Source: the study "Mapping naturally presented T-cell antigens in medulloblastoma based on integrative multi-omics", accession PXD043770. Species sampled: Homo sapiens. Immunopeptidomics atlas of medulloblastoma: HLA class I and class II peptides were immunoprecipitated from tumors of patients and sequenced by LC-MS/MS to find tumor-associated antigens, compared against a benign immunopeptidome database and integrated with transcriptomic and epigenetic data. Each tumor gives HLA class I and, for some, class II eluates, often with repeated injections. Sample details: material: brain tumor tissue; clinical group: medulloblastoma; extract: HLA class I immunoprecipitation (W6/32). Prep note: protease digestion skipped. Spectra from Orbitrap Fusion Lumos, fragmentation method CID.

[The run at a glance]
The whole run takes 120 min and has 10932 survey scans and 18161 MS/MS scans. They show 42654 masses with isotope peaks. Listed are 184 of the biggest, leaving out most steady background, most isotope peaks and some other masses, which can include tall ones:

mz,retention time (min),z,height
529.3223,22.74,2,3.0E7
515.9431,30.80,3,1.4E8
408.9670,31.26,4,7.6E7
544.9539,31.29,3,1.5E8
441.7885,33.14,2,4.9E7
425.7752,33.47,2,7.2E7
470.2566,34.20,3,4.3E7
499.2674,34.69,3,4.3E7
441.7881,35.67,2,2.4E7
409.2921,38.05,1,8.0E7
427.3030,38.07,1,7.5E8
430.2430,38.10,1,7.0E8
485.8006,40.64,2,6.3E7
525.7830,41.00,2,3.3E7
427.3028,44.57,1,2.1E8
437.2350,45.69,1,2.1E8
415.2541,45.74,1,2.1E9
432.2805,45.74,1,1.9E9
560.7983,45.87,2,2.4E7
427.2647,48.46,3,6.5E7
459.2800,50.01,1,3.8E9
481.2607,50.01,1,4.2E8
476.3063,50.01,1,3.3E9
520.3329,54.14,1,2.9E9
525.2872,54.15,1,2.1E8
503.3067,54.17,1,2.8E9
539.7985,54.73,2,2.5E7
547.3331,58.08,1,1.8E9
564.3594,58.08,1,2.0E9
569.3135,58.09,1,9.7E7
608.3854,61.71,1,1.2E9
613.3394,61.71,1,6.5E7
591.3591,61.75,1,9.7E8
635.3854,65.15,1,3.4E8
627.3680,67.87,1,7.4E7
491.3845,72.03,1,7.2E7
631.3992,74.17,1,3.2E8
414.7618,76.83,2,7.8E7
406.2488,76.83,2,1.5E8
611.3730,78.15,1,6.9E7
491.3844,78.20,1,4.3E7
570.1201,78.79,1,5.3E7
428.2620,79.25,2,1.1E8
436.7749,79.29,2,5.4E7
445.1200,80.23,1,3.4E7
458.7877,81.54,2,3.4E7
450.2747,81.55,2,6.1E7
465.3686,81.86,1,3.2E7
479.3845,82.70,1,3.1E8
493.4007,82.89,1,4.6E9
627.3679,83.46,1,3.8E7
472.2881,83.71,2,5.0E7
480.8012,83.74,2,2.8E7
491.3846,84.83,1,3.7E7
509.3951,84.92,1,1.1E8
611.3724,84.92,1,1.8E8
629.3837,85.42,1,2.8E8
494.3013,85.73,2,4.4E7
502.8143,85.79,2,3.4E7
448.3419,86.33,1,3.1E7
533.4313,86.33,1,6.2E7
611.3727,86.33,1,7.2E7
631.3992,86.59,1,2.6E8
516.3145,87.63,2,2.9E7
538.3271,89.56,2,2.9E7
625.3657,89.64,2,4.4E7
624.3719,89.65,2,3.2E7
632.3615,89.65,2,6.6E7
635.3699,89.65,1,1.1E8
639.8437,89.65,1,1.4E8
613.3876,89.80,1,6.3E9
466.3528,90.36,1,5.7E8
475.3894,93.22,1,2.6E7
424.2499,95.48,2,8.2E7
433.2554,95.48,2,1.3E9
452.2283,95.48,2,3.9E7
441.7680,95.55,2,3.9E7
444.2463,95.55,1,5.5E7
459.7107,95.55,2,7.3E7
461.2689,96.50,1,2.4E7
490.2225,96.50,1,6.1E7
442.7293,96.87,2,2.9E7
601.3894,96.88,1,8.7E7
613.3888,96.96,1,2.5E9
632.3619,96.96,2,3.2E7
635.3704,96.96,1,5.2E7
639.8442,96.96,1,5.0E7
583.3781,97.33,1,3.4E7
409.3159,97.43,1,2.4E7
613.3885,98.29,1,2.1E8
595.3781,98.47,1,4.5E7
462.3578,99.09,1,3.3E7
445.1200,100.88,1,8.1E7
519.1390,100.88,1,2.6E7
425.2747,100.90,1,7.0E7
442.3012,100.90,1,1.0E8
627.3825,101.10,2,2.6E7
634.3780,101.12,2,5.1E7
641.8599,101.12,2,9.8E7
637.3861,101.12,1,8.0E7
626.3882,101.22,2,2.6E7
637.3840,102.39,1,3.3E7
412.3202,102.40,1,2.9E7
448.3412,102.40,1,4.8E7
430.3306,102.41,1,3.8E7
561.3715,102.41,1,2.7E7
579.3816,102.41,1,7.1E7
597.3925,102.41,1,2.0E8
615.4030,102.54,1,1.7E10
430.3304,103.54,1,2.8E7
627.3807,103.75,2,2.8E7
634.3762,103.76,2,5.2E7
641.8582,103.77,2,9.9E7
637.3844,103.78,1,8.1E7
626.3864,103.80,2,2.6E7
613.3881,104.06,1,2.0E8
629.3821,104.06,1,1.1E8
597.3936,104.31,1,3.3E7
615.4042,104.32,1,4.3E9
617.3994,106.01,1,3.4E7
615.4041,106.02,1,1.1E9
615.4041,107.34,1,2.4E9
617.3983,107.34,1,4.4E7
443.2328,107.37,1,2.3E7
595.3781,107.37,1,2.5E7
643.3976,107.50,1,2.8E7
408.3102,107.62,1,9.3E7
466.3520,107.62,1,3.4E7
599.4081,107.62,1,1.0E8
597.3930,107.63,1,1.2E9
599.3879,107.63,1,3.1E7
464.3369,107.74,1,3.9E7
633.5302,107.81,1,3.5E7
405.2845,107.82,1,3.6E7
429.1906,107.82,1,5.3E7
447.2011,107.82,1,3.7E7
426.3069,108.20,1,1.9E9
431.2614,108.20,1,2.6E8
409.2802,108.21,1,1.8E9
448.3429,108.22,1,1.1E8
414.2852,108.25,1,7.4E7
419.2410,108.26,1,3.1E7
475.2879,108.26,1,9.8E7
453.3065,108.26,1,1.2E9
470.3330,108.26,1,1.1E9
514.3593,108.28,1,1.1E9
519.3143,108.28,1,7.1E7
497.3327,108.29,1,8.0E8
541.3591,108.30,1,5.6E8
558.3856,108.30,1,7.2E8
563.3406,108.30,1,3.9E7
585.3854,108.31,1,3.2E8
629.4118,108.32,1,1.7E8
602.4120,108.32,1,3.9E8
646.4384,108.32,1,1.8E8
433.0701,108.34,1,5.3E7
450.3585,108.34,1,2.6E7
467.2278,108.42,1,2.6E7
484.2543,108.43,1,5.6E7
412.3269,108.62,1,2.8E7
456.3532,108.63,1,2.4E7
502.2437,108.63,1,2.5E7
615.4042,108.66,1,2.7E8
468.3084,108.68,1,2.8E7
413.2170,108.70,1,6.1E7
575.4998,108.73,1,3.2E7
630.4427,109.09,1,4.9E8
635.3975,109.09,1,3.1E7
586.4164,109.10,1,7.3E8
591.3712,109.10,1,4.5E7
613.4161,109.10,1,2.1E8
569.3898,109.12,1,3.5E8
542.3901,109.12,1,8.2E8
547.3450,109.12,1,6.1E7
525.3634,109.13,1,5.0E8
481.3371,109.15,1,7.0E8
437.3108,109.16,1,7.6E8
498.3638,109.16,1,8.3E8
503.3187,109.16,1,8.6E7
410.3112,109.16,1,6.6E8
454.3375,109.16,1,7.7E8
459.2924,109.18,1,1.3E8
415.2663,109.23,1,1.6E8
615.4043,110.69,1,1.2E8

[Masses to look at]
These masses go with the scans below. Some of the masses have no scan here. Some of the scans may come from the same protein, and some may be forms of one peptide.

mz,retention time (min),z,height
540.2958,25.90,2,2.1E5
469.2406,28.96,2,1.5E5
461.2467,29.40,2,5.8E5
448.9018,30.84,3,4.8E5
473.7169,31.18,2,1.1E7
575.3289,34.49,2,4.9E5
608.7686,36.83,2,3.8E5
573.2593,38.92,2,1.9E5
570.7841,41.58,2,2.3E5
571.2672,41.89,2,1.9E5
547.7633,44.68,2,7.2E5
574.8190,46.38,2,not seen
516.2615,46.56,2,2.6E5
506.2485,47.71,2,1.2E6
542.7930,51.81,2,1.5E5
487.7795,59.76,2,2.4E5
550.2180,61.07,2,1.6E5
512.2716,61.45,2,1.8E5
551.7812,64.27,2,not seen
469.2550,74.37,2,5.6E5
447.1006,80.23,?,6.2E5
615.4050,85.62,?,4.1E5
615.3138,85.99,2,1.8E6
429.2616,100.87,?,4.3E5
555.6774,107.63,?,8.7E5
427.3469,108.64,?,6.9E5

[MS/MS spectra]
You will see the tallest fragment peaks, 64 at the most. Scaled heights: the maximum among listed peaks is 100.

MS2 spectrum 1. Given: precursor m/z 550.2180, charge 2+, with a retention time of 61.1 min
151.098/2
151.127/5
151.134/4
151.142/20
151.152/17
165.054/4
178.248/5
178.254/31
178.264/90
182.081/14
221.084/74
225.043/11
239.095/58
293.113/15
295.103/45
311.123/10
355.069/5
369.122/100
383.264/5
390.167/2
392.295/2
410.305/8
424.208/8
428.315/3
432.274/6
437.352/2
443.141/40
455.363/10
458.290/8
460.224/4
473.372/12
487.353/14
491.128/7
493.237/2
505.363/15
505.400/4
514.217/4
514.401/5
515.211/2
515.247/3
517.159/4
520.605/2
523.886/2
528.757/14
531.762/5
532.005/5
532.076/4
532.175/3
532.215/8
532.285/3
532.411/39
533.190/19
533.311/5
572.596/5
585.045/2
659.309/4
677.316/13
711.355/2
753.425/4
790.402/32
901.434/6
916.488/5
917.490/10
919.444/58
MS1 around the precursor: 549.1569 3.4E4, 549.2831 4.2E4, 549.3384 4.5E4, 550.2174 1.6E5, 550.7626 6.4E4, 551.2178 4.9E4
What each peak is: no assignments
Plausible peptides: no peptide assigned
A peptide near this m/z would explain some peaks: ELM(ox)SSLIEY (2+), giving y1+ 182.081, y2+ 311.123, b3+ 390.167, y3+ 424.208, b6+ 677.316, y6+ 711.355, b7+ 790.402, b8+ 919.444

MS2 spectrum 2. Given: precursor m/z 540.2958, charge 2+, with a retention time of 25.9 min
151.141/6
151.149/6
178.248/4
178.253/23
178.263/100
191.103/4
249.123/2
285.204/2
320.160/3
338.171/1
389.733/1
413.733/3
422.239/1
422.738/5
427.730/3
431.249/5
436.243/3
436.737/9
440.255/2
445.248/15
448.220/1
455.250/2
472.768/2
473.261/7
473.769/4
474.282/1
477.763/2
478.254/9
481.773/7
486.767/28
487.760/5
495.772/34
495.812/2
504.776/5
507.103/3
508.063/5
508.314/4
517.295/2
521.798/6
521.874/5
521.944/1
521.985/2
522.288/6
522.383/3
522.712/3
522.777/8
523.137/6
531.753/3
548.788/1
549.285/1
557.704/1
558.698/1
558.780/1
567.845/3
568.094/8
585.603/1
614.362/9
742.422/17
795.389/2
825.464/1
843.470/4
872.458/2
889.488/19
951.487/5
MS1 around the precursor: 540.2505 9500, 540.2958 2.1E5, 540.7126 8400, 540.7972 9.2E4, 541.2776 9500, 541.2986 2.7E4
What each peak is:
191.103 → y2+
285.204 → b2+
320.160 → y3-H2O+
338.171 → y3+
436.243 → b7-H2O++
436.737 → b7-NH3++
445.248 → b7++
448.220 → y4-H2O+
486.767 → b8-H2O++
495.772 → b8++
614.362 → b5+
742.422 → b6+
795.389 → y7+
872.458 → b7-NH3+
889.488 → b7+
951.487 → y8+
Plausible peptides:
1. KRISEQFTA (99%)

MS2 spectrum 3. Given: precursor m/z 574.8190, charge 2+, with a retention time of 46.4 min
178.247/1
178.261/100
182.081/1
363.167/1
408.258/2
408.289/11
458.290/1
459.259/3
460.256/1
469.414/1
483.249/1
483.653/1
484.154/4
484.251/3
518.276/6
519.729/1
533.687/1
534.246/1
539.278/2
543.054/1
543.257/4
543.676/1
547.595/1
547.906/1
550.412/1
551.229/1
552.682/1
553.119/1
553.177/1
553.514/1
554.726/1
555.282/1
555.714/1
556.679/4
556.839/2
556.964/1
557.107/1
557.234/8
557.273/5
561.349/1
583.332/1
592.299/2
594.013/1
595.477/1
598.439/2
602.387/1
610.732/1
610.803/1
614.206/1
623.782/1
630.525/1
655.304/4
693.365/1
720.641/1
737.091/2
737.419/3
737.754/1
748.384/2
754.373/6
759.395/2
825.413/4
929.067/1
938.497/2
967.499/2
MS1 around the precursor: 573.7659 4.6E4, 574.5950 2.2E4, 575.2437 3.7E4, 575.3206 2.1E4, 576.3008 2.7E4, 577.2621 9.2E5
What each peak is:
182.081 → y1+
518.276 → y9++
655.304 → y5+
754.373 → y6+
825.413 → y7+
938.497 → y8+
Plausible peptides:
1. LPLAVERTSY (90%)

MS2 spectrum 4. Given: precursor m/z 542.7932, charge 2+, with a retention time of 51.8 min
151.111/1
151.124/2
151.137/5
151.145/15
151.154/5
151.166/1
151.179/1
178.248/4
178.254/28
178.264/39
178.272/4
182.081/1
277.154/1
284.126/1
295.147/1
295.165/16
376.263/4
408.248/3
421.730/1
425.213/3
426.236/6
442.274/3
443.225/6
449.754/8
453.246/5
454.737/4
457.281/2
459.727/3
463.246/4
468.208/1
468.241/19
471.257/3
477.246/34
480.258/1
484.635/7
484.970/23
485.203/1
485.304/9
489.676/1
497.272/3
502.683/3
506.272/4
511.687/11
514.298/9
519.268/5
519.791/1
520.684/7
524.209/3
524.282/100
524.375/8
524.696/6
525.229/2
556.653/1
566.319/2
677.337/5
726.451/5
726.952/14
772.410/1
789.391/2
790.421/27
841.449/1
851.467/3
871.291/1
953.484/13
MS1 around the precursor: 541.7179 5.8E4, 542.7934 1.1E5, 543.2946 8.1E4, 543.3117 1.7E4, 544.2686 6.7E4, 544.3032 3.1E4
What each peak is:
277.154 → y2-H2O+
295.165 → y2+
408.248 → y3+
468.241 → b8-H2O++
477.246 → b8++
519.268 → b4+
566.319 → y5+
677.337 → b6+
772.410 → b7-H2O+
790.421 → b7+
841.449 → y7+
953.484 → b8+
Plausible peptides:
1. SRFQGTLYL (99%)

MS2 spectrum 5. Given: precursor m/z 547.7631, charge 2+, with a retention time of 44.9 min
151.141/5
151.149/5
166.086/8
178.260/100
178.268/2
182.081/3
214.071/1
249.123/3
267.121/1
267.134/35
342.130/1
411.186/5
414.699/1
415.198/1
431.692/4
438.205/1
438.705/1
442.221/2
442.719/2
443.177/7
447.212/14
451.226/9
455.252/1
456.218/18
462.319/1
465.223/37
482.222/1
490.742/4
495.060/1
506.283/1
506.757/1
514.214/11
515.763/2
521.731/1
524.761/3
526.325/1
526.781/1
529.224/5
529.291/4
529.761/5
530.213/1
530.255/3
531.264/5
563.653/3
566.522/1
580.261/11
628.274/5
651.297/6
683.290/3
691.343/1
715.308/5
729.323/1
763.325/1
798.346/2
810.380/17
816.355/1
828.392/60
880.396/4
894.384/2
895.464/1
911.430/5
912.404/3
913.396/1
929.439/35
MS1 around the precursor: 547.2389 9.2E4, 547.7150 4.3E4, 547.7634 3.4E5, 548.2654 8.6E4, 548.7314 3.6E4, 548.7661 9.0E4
What each peak is:
166.086 → y1+
249.123 → y2-H2O+
267.134 → y2+
414.699 → b7++
415.198 → b7++ isotope
431.692 → y7-H2O++
456.218 → b8-H2O++
465.223 → b8++
515.763 → precursor-CH4SO++
628.274 → b5+
715.308 → b6+
810.380 → b7-H2O+
828.392 → b7+
911.430 → b8-H2O+
929.439 → b8+
Plausible peptides:
1. TLHM(ox)ESITF (99%)

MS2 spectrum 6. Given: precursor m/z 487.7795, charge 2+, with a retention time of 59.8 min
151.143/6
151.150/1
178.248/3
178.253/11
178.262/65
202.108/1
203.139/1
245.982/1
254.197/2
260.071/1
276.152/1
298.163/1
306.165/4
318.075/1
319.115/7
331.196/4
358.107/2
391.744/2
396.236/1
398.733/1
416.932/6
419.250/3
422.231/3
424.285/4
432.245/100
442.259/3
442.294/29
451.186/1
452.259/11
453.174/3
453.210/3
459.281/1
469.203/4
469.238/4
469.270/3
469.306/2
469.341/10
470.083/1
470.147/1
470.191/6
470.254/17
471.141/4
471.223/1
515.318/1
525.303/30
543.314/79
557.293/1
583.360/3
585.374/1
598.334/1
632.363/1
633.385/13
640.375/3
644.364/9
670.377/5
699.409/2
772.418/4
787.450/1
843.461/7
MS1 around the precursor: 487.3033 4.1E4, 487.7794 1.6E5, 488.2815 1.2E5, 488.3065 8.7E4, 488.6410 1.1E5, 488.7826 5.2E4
What each peak is:
203.139 → y2+
331.196 → y3+
432.245 → y4+
515.318 → a5+
525.303 → b5-H2O+
543.314 → b5+
632.363 → y6+
644.364 → b6+
772.418 → b7+
843.461 → b8+
Plausible peptides:
1. TIQSITQAL (99%)

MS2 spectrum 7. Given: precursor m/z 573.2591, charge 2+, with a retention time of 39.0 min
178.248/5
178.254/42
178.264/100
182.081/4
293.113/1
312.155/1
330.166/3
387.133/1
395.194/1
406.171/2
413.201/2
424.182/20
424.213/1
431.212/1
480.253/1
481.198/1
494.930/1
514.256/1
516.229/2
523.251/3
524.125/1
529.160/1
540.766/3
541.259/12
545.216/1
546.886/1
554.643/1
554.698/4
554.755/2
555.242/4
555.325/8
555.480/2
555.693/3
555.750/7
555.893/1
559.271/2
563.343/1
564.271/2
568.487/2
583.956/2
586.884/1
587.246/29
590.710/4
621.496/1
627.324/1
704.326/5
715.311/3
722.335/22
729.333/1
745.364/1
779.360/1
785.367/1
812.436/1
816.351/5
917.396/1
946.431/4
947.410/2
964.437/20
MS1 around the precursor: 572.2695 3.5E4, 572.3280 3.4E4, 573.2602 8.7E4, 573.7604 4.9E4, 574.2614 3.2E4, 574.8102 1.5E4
What each peak is:
182.081 → y1+
293.113 → y2-NH3+
312.155 → b3-H2O+
330.166 → b3+
406.171 → y4-H2O+
413.201 → b4-H2O+
424.182 → y4+
431.212 → b4+
541.259 → b5-H2O+
559.271 → b5+
587.246 → y5+
704.326 → b6-H2O+
715.311 → y6+
722.335 → b6+
779.360 → b7+
816.351 → y7+
917.396 → y8+
946.431 → b9-H2O+
947.410 → b9-NH3+
964.437 → b9+
Plausible peptides:
1. EVTTQYGGQY (99%)

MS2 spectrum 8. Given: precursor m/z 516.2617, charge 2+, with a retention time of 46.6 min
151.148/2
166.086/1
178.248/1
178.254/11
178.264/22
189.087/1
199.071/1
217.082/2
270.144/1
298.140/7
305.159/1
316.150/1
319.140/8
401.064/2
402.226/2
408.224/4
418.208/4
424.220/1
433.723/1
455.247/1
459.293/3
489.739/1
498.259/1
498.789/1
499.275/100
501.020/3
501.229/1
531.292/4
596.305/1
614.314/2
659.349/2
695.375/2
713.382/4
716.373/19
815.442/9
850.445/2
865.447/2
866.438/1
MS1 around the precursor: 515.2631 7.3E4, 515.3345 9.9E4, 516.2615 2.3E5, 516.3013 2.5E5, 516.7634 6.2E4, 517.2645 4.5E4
What each peak is:
189.087 → a2+
199.071 → b2-H2O+
217.082 → b2+
298.140 → b3-H2O+
316.150 → b3+
319.140 → y2+
408.224 → y7++
418.208 → y3+
501.229 → b5+
531.292 → y4+
596.305 → b6-H2O+
614.314 → b6+
659.349 → y5+
695.375 → b7-H2O+
713.382 → b7+
716.373 → y6+
815.442 → y7+
850.445 → b8+
Plausible peptides:
1. DTVGQIVHY (99%)

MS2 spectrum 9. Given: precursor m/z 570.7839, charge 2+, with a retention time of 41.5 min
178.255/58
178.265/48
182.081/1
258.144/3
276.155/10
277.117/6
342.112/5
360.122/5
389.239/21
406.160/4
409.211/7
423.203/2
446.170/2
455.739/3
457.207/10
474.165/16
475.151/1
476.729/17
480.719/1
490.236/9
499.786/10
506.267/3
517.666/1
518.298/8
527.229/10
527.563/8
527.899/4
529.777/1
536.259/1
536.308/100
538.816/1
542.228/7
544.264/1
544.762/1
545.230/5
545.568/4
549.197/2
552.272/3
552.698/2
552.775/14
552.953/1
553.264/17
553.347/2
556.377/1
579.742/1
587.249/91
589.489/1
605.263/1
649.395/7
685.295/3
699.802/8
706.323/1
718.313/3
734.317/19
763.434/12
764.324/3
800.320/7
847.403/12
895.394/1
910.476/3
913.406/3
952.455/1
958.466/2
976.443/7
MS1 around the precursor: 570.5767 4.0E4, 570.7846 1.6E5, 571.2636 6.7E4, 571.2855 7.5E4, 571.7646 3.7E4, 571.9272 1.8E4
What each peak is:
258.144 → y2-H2O+
276.155 → y2+
360.122 → b3-H2O+
389.239 → y3+
455.739 → y7++
474.165 → b4-H2O+
475.151 → b4-NH3+
506.267 → y8++
518.298 → y4-H2O+
536.308 → y4+
587.249 → b5-H2O+
605.263 → b5+
649.395 → y5+
734.317 → b6-H2O+
763.434 → y6+
847.403 → b7-H2O+
910.476 → y7+
976.443 → b8-H2O+
Plausible peptides:
1. ETM(ox)NIFLEK (99%)
Further peaks fit a co-eluting peptide: EVIDDFM(ox)TR (2+), giving y3+ 423.203, y5+ 685.295, y6+ 800.320, y7+ 913.406

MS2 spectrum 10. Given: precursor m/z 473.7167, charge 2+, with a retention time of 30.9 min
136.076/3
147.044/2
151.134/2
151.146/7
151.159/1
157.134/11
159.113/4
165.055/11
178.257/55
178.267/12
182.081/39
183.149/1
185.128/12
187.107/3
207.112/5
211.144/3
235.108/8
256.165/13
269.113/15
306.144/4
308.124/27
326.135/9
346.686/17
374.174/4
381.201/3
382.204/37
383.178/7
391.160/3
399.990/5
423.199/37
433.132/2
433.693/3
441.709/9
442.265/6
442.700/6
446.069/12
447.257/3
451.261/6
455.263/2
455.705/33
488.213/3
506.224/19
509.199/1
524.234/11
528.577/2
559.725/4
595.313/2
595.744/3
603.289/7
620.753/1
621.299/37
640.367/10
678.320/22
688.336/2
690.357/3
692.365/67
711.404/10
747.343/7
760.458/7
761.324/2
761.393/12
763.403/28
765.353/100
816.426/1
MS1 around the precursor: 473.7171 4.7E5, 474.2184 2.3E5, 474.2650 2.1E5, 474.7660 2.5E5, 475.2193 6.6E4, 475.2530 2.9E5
What each peak is:
136.076 → imm Y
182.081 → y1+
269.113 → y2+
308.124 → y3-H2O+
326.135 → y3+
374.174 → b8-H2O++
383.178 → b8++
423.199 → b4+
506.224 → y5-H2O+
524.234 → y5+
603.289 → b6-H2O+
621.299 → b6+
678.320 → b7+
747.343 → b8-H2O+
765.353 → b8+
Plausible peptides:
1. HGIDPTGSY (99%)

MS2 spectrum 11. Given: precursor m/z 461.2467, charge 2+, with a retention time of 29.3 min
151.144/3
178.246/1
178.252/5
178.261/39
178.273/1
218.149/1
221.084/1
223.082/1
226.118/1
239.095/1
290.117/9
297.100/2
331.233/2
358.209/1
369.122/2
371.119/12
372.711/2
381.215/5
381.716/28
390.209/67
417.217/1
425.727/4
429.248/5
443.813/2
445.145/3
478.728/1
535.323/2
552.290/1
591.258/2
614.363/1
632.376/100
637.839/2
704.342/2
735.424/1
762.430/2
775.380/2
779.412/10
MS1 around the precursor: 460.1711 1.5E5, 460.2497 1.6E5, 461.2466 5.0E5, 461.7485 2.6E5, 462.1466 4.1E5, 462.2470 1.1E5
What each peak is:
218.149 → y2+
226.118 → b3-CH4SO+
290.117 → b3+
331.233 → y3+
358.209 → y7-CH4SO++
390.209 → y7++
417.217 → y8-NH3++
425.727 → y8++
429.248 → precursor-CH4SO++
535.323 → y5+
591.258 → b6+
632.376 → y6+
704.342 → b7+
775.380 → b8+
779.412 → y7+
Plausible peptides:
1. AAM(ox)PGFIAK (99%)

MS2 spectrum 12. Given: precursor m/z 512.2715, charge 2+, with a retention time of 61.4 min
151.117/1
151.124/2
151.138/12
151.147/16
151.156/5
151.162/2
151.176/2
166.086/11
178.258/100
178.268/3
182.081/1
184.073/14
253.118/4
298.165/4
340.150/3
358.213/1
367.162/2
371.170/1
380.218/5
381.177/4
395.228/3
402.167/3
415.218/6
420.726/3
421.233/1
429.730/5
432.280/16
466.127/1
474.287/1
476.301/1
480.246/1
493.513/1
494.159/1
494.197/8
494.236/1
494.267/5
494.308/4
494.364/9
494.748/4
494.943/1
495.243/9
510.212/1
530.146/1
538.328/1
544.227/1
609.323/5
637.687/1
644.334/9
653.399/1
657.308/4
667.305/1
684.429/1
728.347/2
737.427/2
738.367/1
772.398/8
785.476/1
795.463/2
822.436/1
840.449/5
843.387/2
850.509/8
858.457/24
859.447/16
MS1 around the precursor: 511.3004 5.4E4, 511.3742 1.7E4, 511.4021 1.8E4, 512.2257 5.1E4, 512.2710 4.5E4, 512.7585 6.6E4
What each peak is:
166.086 → y1+
380.218 → y3+
415.218 → b4+
609.323 → y5+
728.347 → b7-NH3+
738.367 → y6+
840.449 → b8-H2O+
858.457 → b8+
Plausible peptides:
1. SVVETQTLF (99%)

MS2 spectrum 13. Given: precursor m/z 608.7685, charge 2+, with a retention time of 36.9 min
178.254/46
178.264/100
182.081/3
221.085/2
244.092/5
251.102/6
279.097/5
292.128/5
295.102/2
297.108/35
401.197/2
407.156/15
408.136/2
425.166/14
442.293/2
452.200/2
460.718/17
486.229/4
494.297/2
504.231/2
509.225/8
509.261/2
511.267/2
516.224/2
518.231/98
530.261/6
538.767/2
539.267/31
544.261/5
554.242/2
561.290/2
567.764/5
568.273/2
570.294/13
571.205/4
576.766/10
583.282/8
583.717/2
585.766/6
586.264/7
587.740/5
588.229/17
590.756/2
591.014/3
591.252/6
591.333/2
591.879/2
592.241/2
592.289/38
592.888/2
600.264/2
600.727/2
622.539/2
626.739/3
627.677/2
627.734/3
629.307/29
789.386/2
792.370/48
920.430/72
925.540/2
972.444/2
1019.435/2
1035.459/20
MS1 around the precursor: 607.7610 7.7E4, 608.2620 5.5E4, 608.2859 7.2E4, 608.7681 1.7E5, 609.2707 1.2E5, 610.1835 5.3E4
What each peak is:
182.081 → y1+
244.092 → internal QD
279.097 → y2-H2O+
292.128 → internal YQ
297.108 → y2+
401.197 → b3+
407.156 → y3-H2O+
408.136 → y3-NH3+
425.166 → y3+
452.200 → b7-NH3++
460.718 → b7++
509.225 → b8-H2O++
516.224 → b4+
518.231 → b8++
571.205 → y4-NH3+
576.766 → precursor-CH4SO++
588.229 → y4+
629.307 → b5+
792.370 → b6+
920.430 → b7+
972.444 → y7+
1035.459 → b8+
Plausible peptides:
1. M(ox)PRDIYQDY (99%)

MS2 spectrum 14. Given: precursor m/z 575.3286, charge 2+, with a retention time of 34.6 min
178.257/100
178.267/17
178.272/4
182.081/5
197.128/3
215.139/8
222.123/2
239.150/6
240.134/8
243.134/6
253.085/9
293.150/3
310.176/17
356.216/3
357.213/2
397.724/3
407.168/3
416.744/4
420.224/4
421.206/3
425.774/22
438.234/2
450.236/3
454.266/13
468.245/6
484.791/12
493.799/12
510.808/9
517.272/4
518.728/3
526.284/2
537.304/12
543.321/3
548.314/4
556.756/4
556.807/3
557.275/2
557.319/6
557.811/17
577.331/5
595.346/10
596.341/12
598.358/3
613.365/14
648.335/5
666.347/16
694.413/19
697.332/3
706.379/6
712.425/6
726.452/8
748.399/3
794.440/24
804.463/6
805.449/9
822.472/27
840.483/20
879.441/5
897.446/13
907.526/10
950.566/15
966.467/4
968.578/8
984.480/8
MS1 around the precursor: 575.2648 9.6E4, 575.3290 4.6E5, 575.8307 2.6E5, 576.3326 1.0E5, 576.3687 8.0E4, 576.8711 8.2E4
What each peak is:
182.081 → y1+
215.139 → a2+
243.134 → b2+
293.150 → y2-NH3+
310.176 → y2+
356.216 → b3+
357.213 → internal KEV
397.724 → y6++
420.224 → y3-H2O+
421.206 → y3-NH3+
438.234 → y3+
454.266 → y7++
484.791 → b8++
510.808 → y8++
537.304 → y4+
595.346 → b5-H2O+
648.335 → y5-H2O+
666.347 → y5+
694.413 → b6-H2O+
712.425 → b6+
794.440 → y6+
822.472 → b7-H2O+
840.483 → b7+
907.526 → y7+
950.566 → b8-H2O+
968.578 → b8+
Plausible peptides:
1. ELIKEVQKY (99%)

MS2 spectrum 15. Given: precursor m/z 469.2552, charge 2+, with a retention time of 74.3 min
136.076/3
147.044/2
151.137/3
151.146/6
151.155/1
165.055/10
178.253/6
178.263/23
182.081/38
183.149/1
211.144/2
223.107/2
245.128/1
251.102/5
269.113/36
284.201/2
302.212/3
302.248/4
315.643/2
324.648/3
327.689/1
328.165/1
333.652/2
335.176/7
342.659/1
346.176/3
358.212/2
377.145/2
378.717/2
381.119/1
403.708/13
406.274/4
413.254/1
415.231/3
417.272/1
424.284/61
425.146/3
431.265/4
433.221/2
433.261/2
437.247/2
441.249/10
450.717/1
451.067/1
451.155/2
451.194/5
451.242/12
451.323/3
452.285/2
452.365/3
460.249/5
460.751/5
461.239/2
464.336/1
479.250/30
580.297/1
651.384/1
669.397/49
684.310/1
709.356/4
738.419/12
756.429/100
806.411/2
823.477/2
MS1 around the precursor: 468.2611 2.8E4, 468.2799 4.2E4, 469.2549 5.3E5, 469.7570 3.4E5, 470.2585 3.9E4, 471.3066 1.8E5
What each peak is:
136.076 → imm Y
182.081 → y1+
183.149 → a2+
211.144 → b2+
245.128 → internal PF
251.102 → y2-H2O+
269.113 → y2+
328.165 → internal PFT-H2O
346.176 → internal PFT
358.212 → b3+
441.249 → b4-H2O+
460.249 → precursor-H2O++
460.751 → precursor-H2O++ isotope
461.239 → y4-H2O+
479.250 → y4+
580.297 → y5+
651.384 → b6-H2O+
669.397 → b6+
709.356 → y6-H2O+
738.419 → b7-H2O+
756.429 → b7+
806.411 → y7-H2O+
Plausible peptides:
1. LPFTPLSY (95%)

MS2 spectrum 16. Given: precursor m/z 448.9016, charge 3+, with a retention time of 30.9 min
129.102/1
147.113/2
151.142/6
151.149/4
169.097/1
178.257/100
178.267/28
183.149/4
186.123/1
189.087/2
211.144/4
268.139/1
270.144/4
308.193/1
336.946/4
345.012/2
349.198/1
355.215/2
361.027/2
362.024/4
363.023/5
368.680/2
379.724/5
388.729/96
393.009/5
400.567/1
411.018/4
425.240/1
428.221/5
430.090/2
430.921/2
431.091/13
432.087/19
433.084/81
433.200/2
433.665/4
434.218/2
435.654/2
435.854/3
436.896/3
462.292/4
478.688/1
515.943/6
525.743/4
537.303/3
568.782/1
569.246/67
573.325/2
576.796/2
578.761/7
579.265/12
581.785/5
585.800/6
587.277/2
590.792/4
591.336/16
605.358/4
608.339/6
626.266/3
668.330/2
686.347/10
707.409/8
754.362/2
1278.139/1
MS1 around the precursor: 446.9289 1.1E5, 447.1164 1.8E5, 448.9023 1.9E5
What each peak is:
129.102 → y1-H2O+
147.113 → y1+
268.139 → b2+
368.680 → b6-H2O++
379.724 → y7-H2O++
388.729 → y7++
433.200 → b7-H2O++
462.292 → y4+
569.246 → b4+
573.325 → y5-H2O+
590.792 → b10-H2O++
591.336 → y5+
626.266 → b5+
754.362 → b6+
Plausible peptides:
1. (pyro)-QRWDGKETTIK (99%)

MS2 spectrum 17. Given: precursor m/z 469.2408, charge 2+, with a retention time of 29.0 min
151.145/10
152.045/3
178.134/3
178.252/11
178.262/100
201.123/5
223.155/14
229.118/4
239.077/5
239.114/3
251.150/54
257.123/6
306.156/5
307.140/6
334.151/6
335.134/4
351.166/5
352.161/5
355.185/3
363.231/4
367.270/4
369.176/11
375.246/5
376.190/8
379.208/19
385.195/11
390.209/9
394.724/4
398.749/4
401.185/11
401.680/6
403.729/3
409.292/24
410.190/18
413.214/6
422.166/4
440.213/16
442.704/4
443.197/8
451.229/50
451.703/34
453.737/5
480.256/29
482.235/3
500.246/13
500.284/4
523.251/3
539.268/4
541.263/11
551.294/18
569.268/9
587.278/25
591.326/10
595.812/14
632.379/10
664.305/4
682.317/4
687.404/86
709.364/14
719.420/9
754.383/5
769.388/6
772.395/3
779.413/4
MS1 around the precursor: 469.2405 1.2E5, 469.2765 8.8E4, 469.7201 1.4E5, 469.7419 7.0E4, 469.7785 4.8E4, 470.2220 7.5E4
What each peak is:
201.123 → a2+
229.118 → b2+
355.185 → y7++
369.176 → b4-H2O+
379.208 → y3+
440.213 → b5-H2O+
480.256 → y4+
541.263 → b6-H2O+
551.294 → y5+
709.364 → y7+
754.383 → b8-H2O+
772.395 → b8+
Plausible peptides:
1. EVSAATGRF (99%)

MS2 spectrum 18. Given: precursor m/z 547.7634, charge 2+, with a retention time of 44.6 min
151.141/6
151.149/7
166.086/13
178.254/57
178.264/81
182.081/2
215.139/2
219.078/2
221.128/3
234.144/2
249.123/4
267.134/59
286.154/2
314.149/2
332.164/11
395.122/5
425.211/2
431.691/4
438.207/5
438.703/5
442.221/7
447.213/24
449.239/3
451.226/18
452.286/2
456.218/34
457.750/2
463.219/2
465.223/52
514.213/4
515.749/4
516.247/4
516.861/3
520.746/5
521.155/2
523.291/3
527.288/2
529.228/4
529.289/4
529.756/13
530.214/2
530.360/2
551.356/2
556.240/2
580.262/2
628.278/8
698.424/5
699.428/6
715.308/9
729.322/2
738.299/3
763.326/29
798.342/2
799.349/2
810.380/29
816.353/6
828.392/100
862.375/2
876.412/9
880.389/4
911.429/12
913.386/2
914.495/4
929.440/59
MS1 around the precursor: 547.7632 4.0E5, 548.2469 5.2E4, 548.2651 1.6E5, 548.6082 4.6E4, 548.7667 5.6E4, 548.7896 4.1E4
Same precursor as scan 5 and at about the same time. Recurring here: that scan's b5+, b6+, b7+, b8+, b8++, y1+ and y2+.
What each peak is:
166.086 → y1+
215.139 → b2+
249.123 → y2-H2O+
267.134 → y2+
431.691 → y7-H2O++
449.239 → y4-H2O+
456.218 → b8-H2O++
465.223 → b8++
628.278 → b5+
715.308 → b6+
810.380 → b7-H2O+
828.392 → b7+
862.375 → y7-H2O+
880.389 → y7+
911.429 → b8-H2O+
929.440 → b8+
Plausible peptides:
1. TLHM(ox)ESITF (99%)

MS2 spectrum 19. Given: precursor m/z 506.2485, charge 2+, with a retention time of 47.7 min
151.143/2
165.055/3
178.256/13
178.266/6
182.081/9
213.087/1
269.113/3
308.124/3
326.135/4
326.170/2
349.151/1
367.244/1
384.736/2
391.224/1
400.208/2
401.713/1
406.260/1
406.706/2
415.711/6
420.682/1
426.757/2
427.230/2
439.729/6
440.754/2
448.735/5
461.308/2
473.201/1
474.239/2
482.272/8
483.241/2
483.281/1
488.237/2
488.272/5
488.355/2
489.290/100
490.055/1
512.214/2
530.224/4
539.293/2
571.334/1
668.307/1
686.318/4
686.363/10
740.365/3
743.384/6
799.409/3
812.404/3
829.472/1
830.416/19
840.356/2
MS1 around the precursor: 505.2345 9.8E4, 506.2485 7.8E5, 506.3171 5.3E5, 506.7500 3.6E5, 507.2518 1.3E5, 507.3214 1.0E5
What each peak is:
182.081 → y1+
213.087 → b2+
269.113 → y2+
308.124 → y3-H2O+
326.135 → y3+
326.170 → b3+
349.151 → internal GFGS
367.244 → internal PIR
400.208 → y7++
406.706 → b8-H2O++
415.711 → b8++
439.729 → y8-H2O++
448.735 → y8++
473.201 → y4+
482.272 → b4+
512.214 → y5-H2O+
530.224 → y5+
539.293 → b5+
571.334 → internal PIRGF
686.363 → b6+
743.384 → b7+
799.409 → y7+
812.404 → b8-H2O+
830.416 → b8+
Plausible peptides:
1. DPIRGFGSY (99%)

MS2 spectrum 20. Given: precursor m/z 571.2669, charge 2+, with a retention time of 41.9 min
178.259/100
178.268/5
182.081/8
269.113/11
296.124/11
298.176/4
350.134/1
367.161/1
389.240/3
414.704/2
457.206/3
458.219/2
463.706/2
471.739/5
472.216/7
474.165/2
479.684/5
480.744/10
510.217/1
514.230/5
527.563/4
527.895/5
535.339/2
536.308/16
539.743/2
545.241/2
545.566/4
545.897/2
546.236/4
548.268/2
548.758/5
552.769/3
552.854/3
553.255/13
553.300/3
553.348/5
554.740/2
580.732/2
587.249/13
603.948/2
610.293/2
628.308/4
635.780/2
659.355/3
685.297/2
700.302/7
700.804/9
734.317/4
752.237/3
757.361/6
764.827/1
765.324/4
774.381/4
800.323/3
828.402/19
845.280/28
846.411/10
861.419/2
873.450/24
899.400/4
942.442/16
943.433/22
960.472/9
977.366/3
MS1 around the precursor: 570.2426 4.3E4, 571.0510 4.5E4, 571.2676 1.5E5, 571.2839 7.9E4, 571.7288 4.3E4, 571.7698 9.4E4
What each peak is:
182.081 → y1+
296.124 → y2+
350.134 → y3-NH3+
367.161 → y3+
414.704 → b7-H2O++
472.216 → b8-NH3++
514.230 → y4+
610.293 → b5-H2O+
628.308 → b5+
757.361 → b6-H2O+
828.402 → b7-H2O+
846.411 → b7+
899.400 → y7+
942.442 → b8-H2O+
943.433 → b8-NH3+
Plausible peptides:
1. ELNDRFANY (98%)

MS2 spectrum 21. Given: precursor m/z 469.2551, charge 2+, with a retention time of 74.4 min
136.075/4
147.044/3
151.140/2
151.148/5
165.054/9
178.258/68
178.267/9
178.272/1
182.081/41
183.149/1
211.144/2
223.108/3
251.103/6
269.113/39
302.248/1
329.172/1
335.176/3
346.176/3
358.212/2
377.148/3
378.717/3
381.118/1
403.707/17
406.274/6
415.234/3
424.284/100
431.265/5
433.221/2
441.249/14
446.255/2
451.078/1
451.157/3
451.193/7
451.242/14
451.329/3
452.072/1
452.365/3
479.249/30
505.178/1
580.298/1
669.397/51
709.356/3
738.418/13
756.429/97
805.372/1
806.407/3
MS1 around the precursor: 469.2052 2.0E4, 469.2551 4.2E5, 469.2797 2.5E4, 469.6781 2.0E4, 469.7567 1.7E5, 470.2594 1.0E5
Same precursor as scan 15 and at about the same time. Recurring here: scan 15's b2+, b3+, b6+, b7+, y1+, y2+, y4+ and y5+.
What each peak is:
136.075 → imm Y
182.081 → y1+
183.149 → a2+
211.144 → b2+
251.103 → y2-H2O+
269.113 → y2+
346.176 → internal PFT
358.212 → b3+
441.249 → b4-H2O+
479.249 → y4+
580.298 → y5+
669.397 → b6+
709.356 → y6-H2O+
738.418 → b7-H2O+
756.429 → b7+
806.407 → y7-H2O+
Plausible peptides:
1. LPFTPLSY (98%)

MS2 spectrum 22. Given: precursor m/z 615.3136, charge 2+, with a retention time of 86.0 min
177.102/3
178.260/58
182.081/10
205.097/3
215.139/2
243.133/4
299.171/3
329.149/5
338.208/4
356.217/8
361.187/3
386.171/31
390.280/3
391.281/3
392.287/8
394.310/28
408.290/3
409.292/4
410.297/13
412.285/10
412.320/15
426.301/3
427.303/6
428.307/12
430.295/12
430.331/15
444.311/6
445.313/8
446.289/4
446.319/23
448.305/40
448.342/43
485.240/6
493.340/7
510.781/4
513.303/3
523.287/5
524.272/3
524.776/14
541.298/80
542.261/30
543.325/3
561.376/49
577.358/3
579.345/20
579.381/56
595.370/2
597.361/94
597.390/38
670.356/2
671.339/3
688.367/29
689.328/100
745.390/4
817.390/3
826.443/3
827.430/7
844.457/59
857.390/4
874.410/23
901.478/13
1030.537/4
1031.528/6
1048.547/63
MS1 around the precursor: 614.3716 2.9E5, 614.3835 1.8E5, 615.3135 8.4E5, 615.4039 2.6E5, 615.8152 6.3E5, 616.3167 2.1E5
What each peak is:
177.102 → internal FG-CO
182.081 → y1+
205.097 → internal FG
215.139 → a2+
243.133 → b2+
299.171 → internal IGQ
329.149 → y2+
338.208 → b3-H2O+
356.217 → b3+
361.187 → internal FGVG
386.171 → y3+
485.240 → y4+
513.303 → a5+
523.287 → b5-H2O+
524.272 → b5-NH3+
541.298 → b5+
542.261 → y5+
670.356 → b6-H2O+
671.339 → b6-NH3+
688.367 → b6+
689.328 → y6+
745.390 → b7+
817.390 → y7+
826.443 → b8-H2O+
827.430 → b8-NH3+
844.457 → b8+
857.390 → y8-NH3+
874.410 → y8+
901.478 → b9+
1030.537 → b10-H2O+
1031.528 → b10-NH3+
1048.547 → b10+
Plausible peptides:
1. ELIGQFGVGFY (99%)

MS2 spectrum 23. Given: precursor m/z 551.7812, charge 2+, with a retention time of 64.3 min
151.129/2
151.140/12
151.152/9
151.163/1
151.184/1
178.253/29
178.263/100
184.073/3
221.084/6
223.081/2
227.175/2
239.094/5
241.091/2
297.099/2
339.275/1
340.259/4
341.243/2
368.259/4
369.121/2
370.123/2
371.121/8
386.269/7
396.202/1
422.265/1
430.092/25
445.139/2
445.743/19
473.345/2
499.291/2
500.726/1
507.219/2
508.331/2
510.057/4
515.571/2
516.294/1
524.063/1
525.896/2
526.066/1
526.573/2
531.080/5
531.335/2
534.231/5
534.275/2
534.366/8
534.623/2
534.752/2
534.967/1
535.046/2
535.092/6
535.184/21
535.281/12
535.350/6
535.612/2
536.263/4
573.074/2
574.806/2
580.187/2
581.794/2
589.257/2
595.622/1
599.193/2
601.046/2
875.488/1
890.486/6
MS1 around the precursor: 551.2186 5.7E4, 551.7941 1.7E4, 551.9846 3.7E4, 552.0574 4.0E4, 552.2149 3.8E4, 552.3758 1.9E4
What each peak is: no assignments
Plausible peptides: none found

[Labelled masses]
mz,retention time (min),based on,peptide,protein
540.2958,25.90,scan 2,KRISEQFTA,TUBB2B (or a close relative)
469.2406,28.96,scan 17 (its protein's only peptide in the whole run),EVSAATGRF,CYP7B1 (rests on one peptide)
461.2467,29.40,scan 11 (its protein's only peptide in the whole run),AAM(ox)PGFIAK,POLK (rests on one peptide)
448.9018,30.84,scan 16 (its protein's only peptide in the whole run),(pyro)-QRWDGKETTIK,PMP2 (rests on one peptide)
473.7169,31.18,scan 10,HGIDPTGSY,TUBB2B (or a close relative)
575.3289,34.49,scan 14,ELIKEVQKY,FCHO2
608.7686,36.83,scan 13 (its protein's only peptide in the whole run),M(ox)PRDIYQDY,NKRF (rests on one peptide)
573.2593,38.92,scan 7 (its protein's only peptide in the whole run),EVTTQYGGQY,APEH (rests on one peptide)
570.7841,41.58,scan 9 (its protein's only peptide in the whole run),ETM(ox)NIFLEK,BTAF1 (rests on one peptide)
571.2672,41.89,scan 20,ELNDRFANY,VIM (or a close relative)
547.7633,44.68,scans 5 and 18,TLHM(ox)ESITF,GP1BA
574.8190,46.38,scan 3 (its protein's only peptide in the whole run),LPLAVERTSY,EPCIP (rests on one peptide)
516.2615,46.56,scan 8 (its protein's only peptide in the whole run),DTVGQIVHY,RELL1 (rests on one peptide)
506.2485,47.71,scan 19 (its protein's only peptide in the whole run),DPIRGFGSY,PARP4 (rests on one peptide)
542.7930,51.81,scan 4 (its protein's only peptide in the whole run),SRFQGTLYL,DXO (rests on one peptide)
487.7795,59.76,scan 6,TIQSITQAL,FCHO2
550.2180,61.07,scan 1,unknown,-
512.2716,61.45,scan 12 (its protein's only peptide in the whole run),SVVETQTLF,GRAMD1A (rests on one peptide)
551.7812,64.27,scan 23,unknown,-
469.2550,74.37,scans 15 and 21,LPFTPLSY,TMCO1
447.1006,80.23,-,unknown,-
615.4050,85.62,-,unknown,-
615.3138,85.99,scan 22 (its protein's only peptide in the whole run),ELIGQFGVGFY,HSP90B1 (rests on one peptide)
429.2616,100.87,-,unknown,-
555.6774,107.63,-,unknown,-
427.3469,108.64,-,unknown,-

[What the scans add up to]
- Scans 2 and 10: 2 peptides of Tubulin beta-2B chain (TUBB2B, Q9BVA1). These scans cover residues 28-36 and 379-387 of its 445 residues. Each could also come from a close relative.
- Scans 6 and 14: 2 peptides of F-BAR domain only protein 2 (FCHO2, Q0JRZ9). These scans cover residues 96-104 and 128-136 of its 810 residues.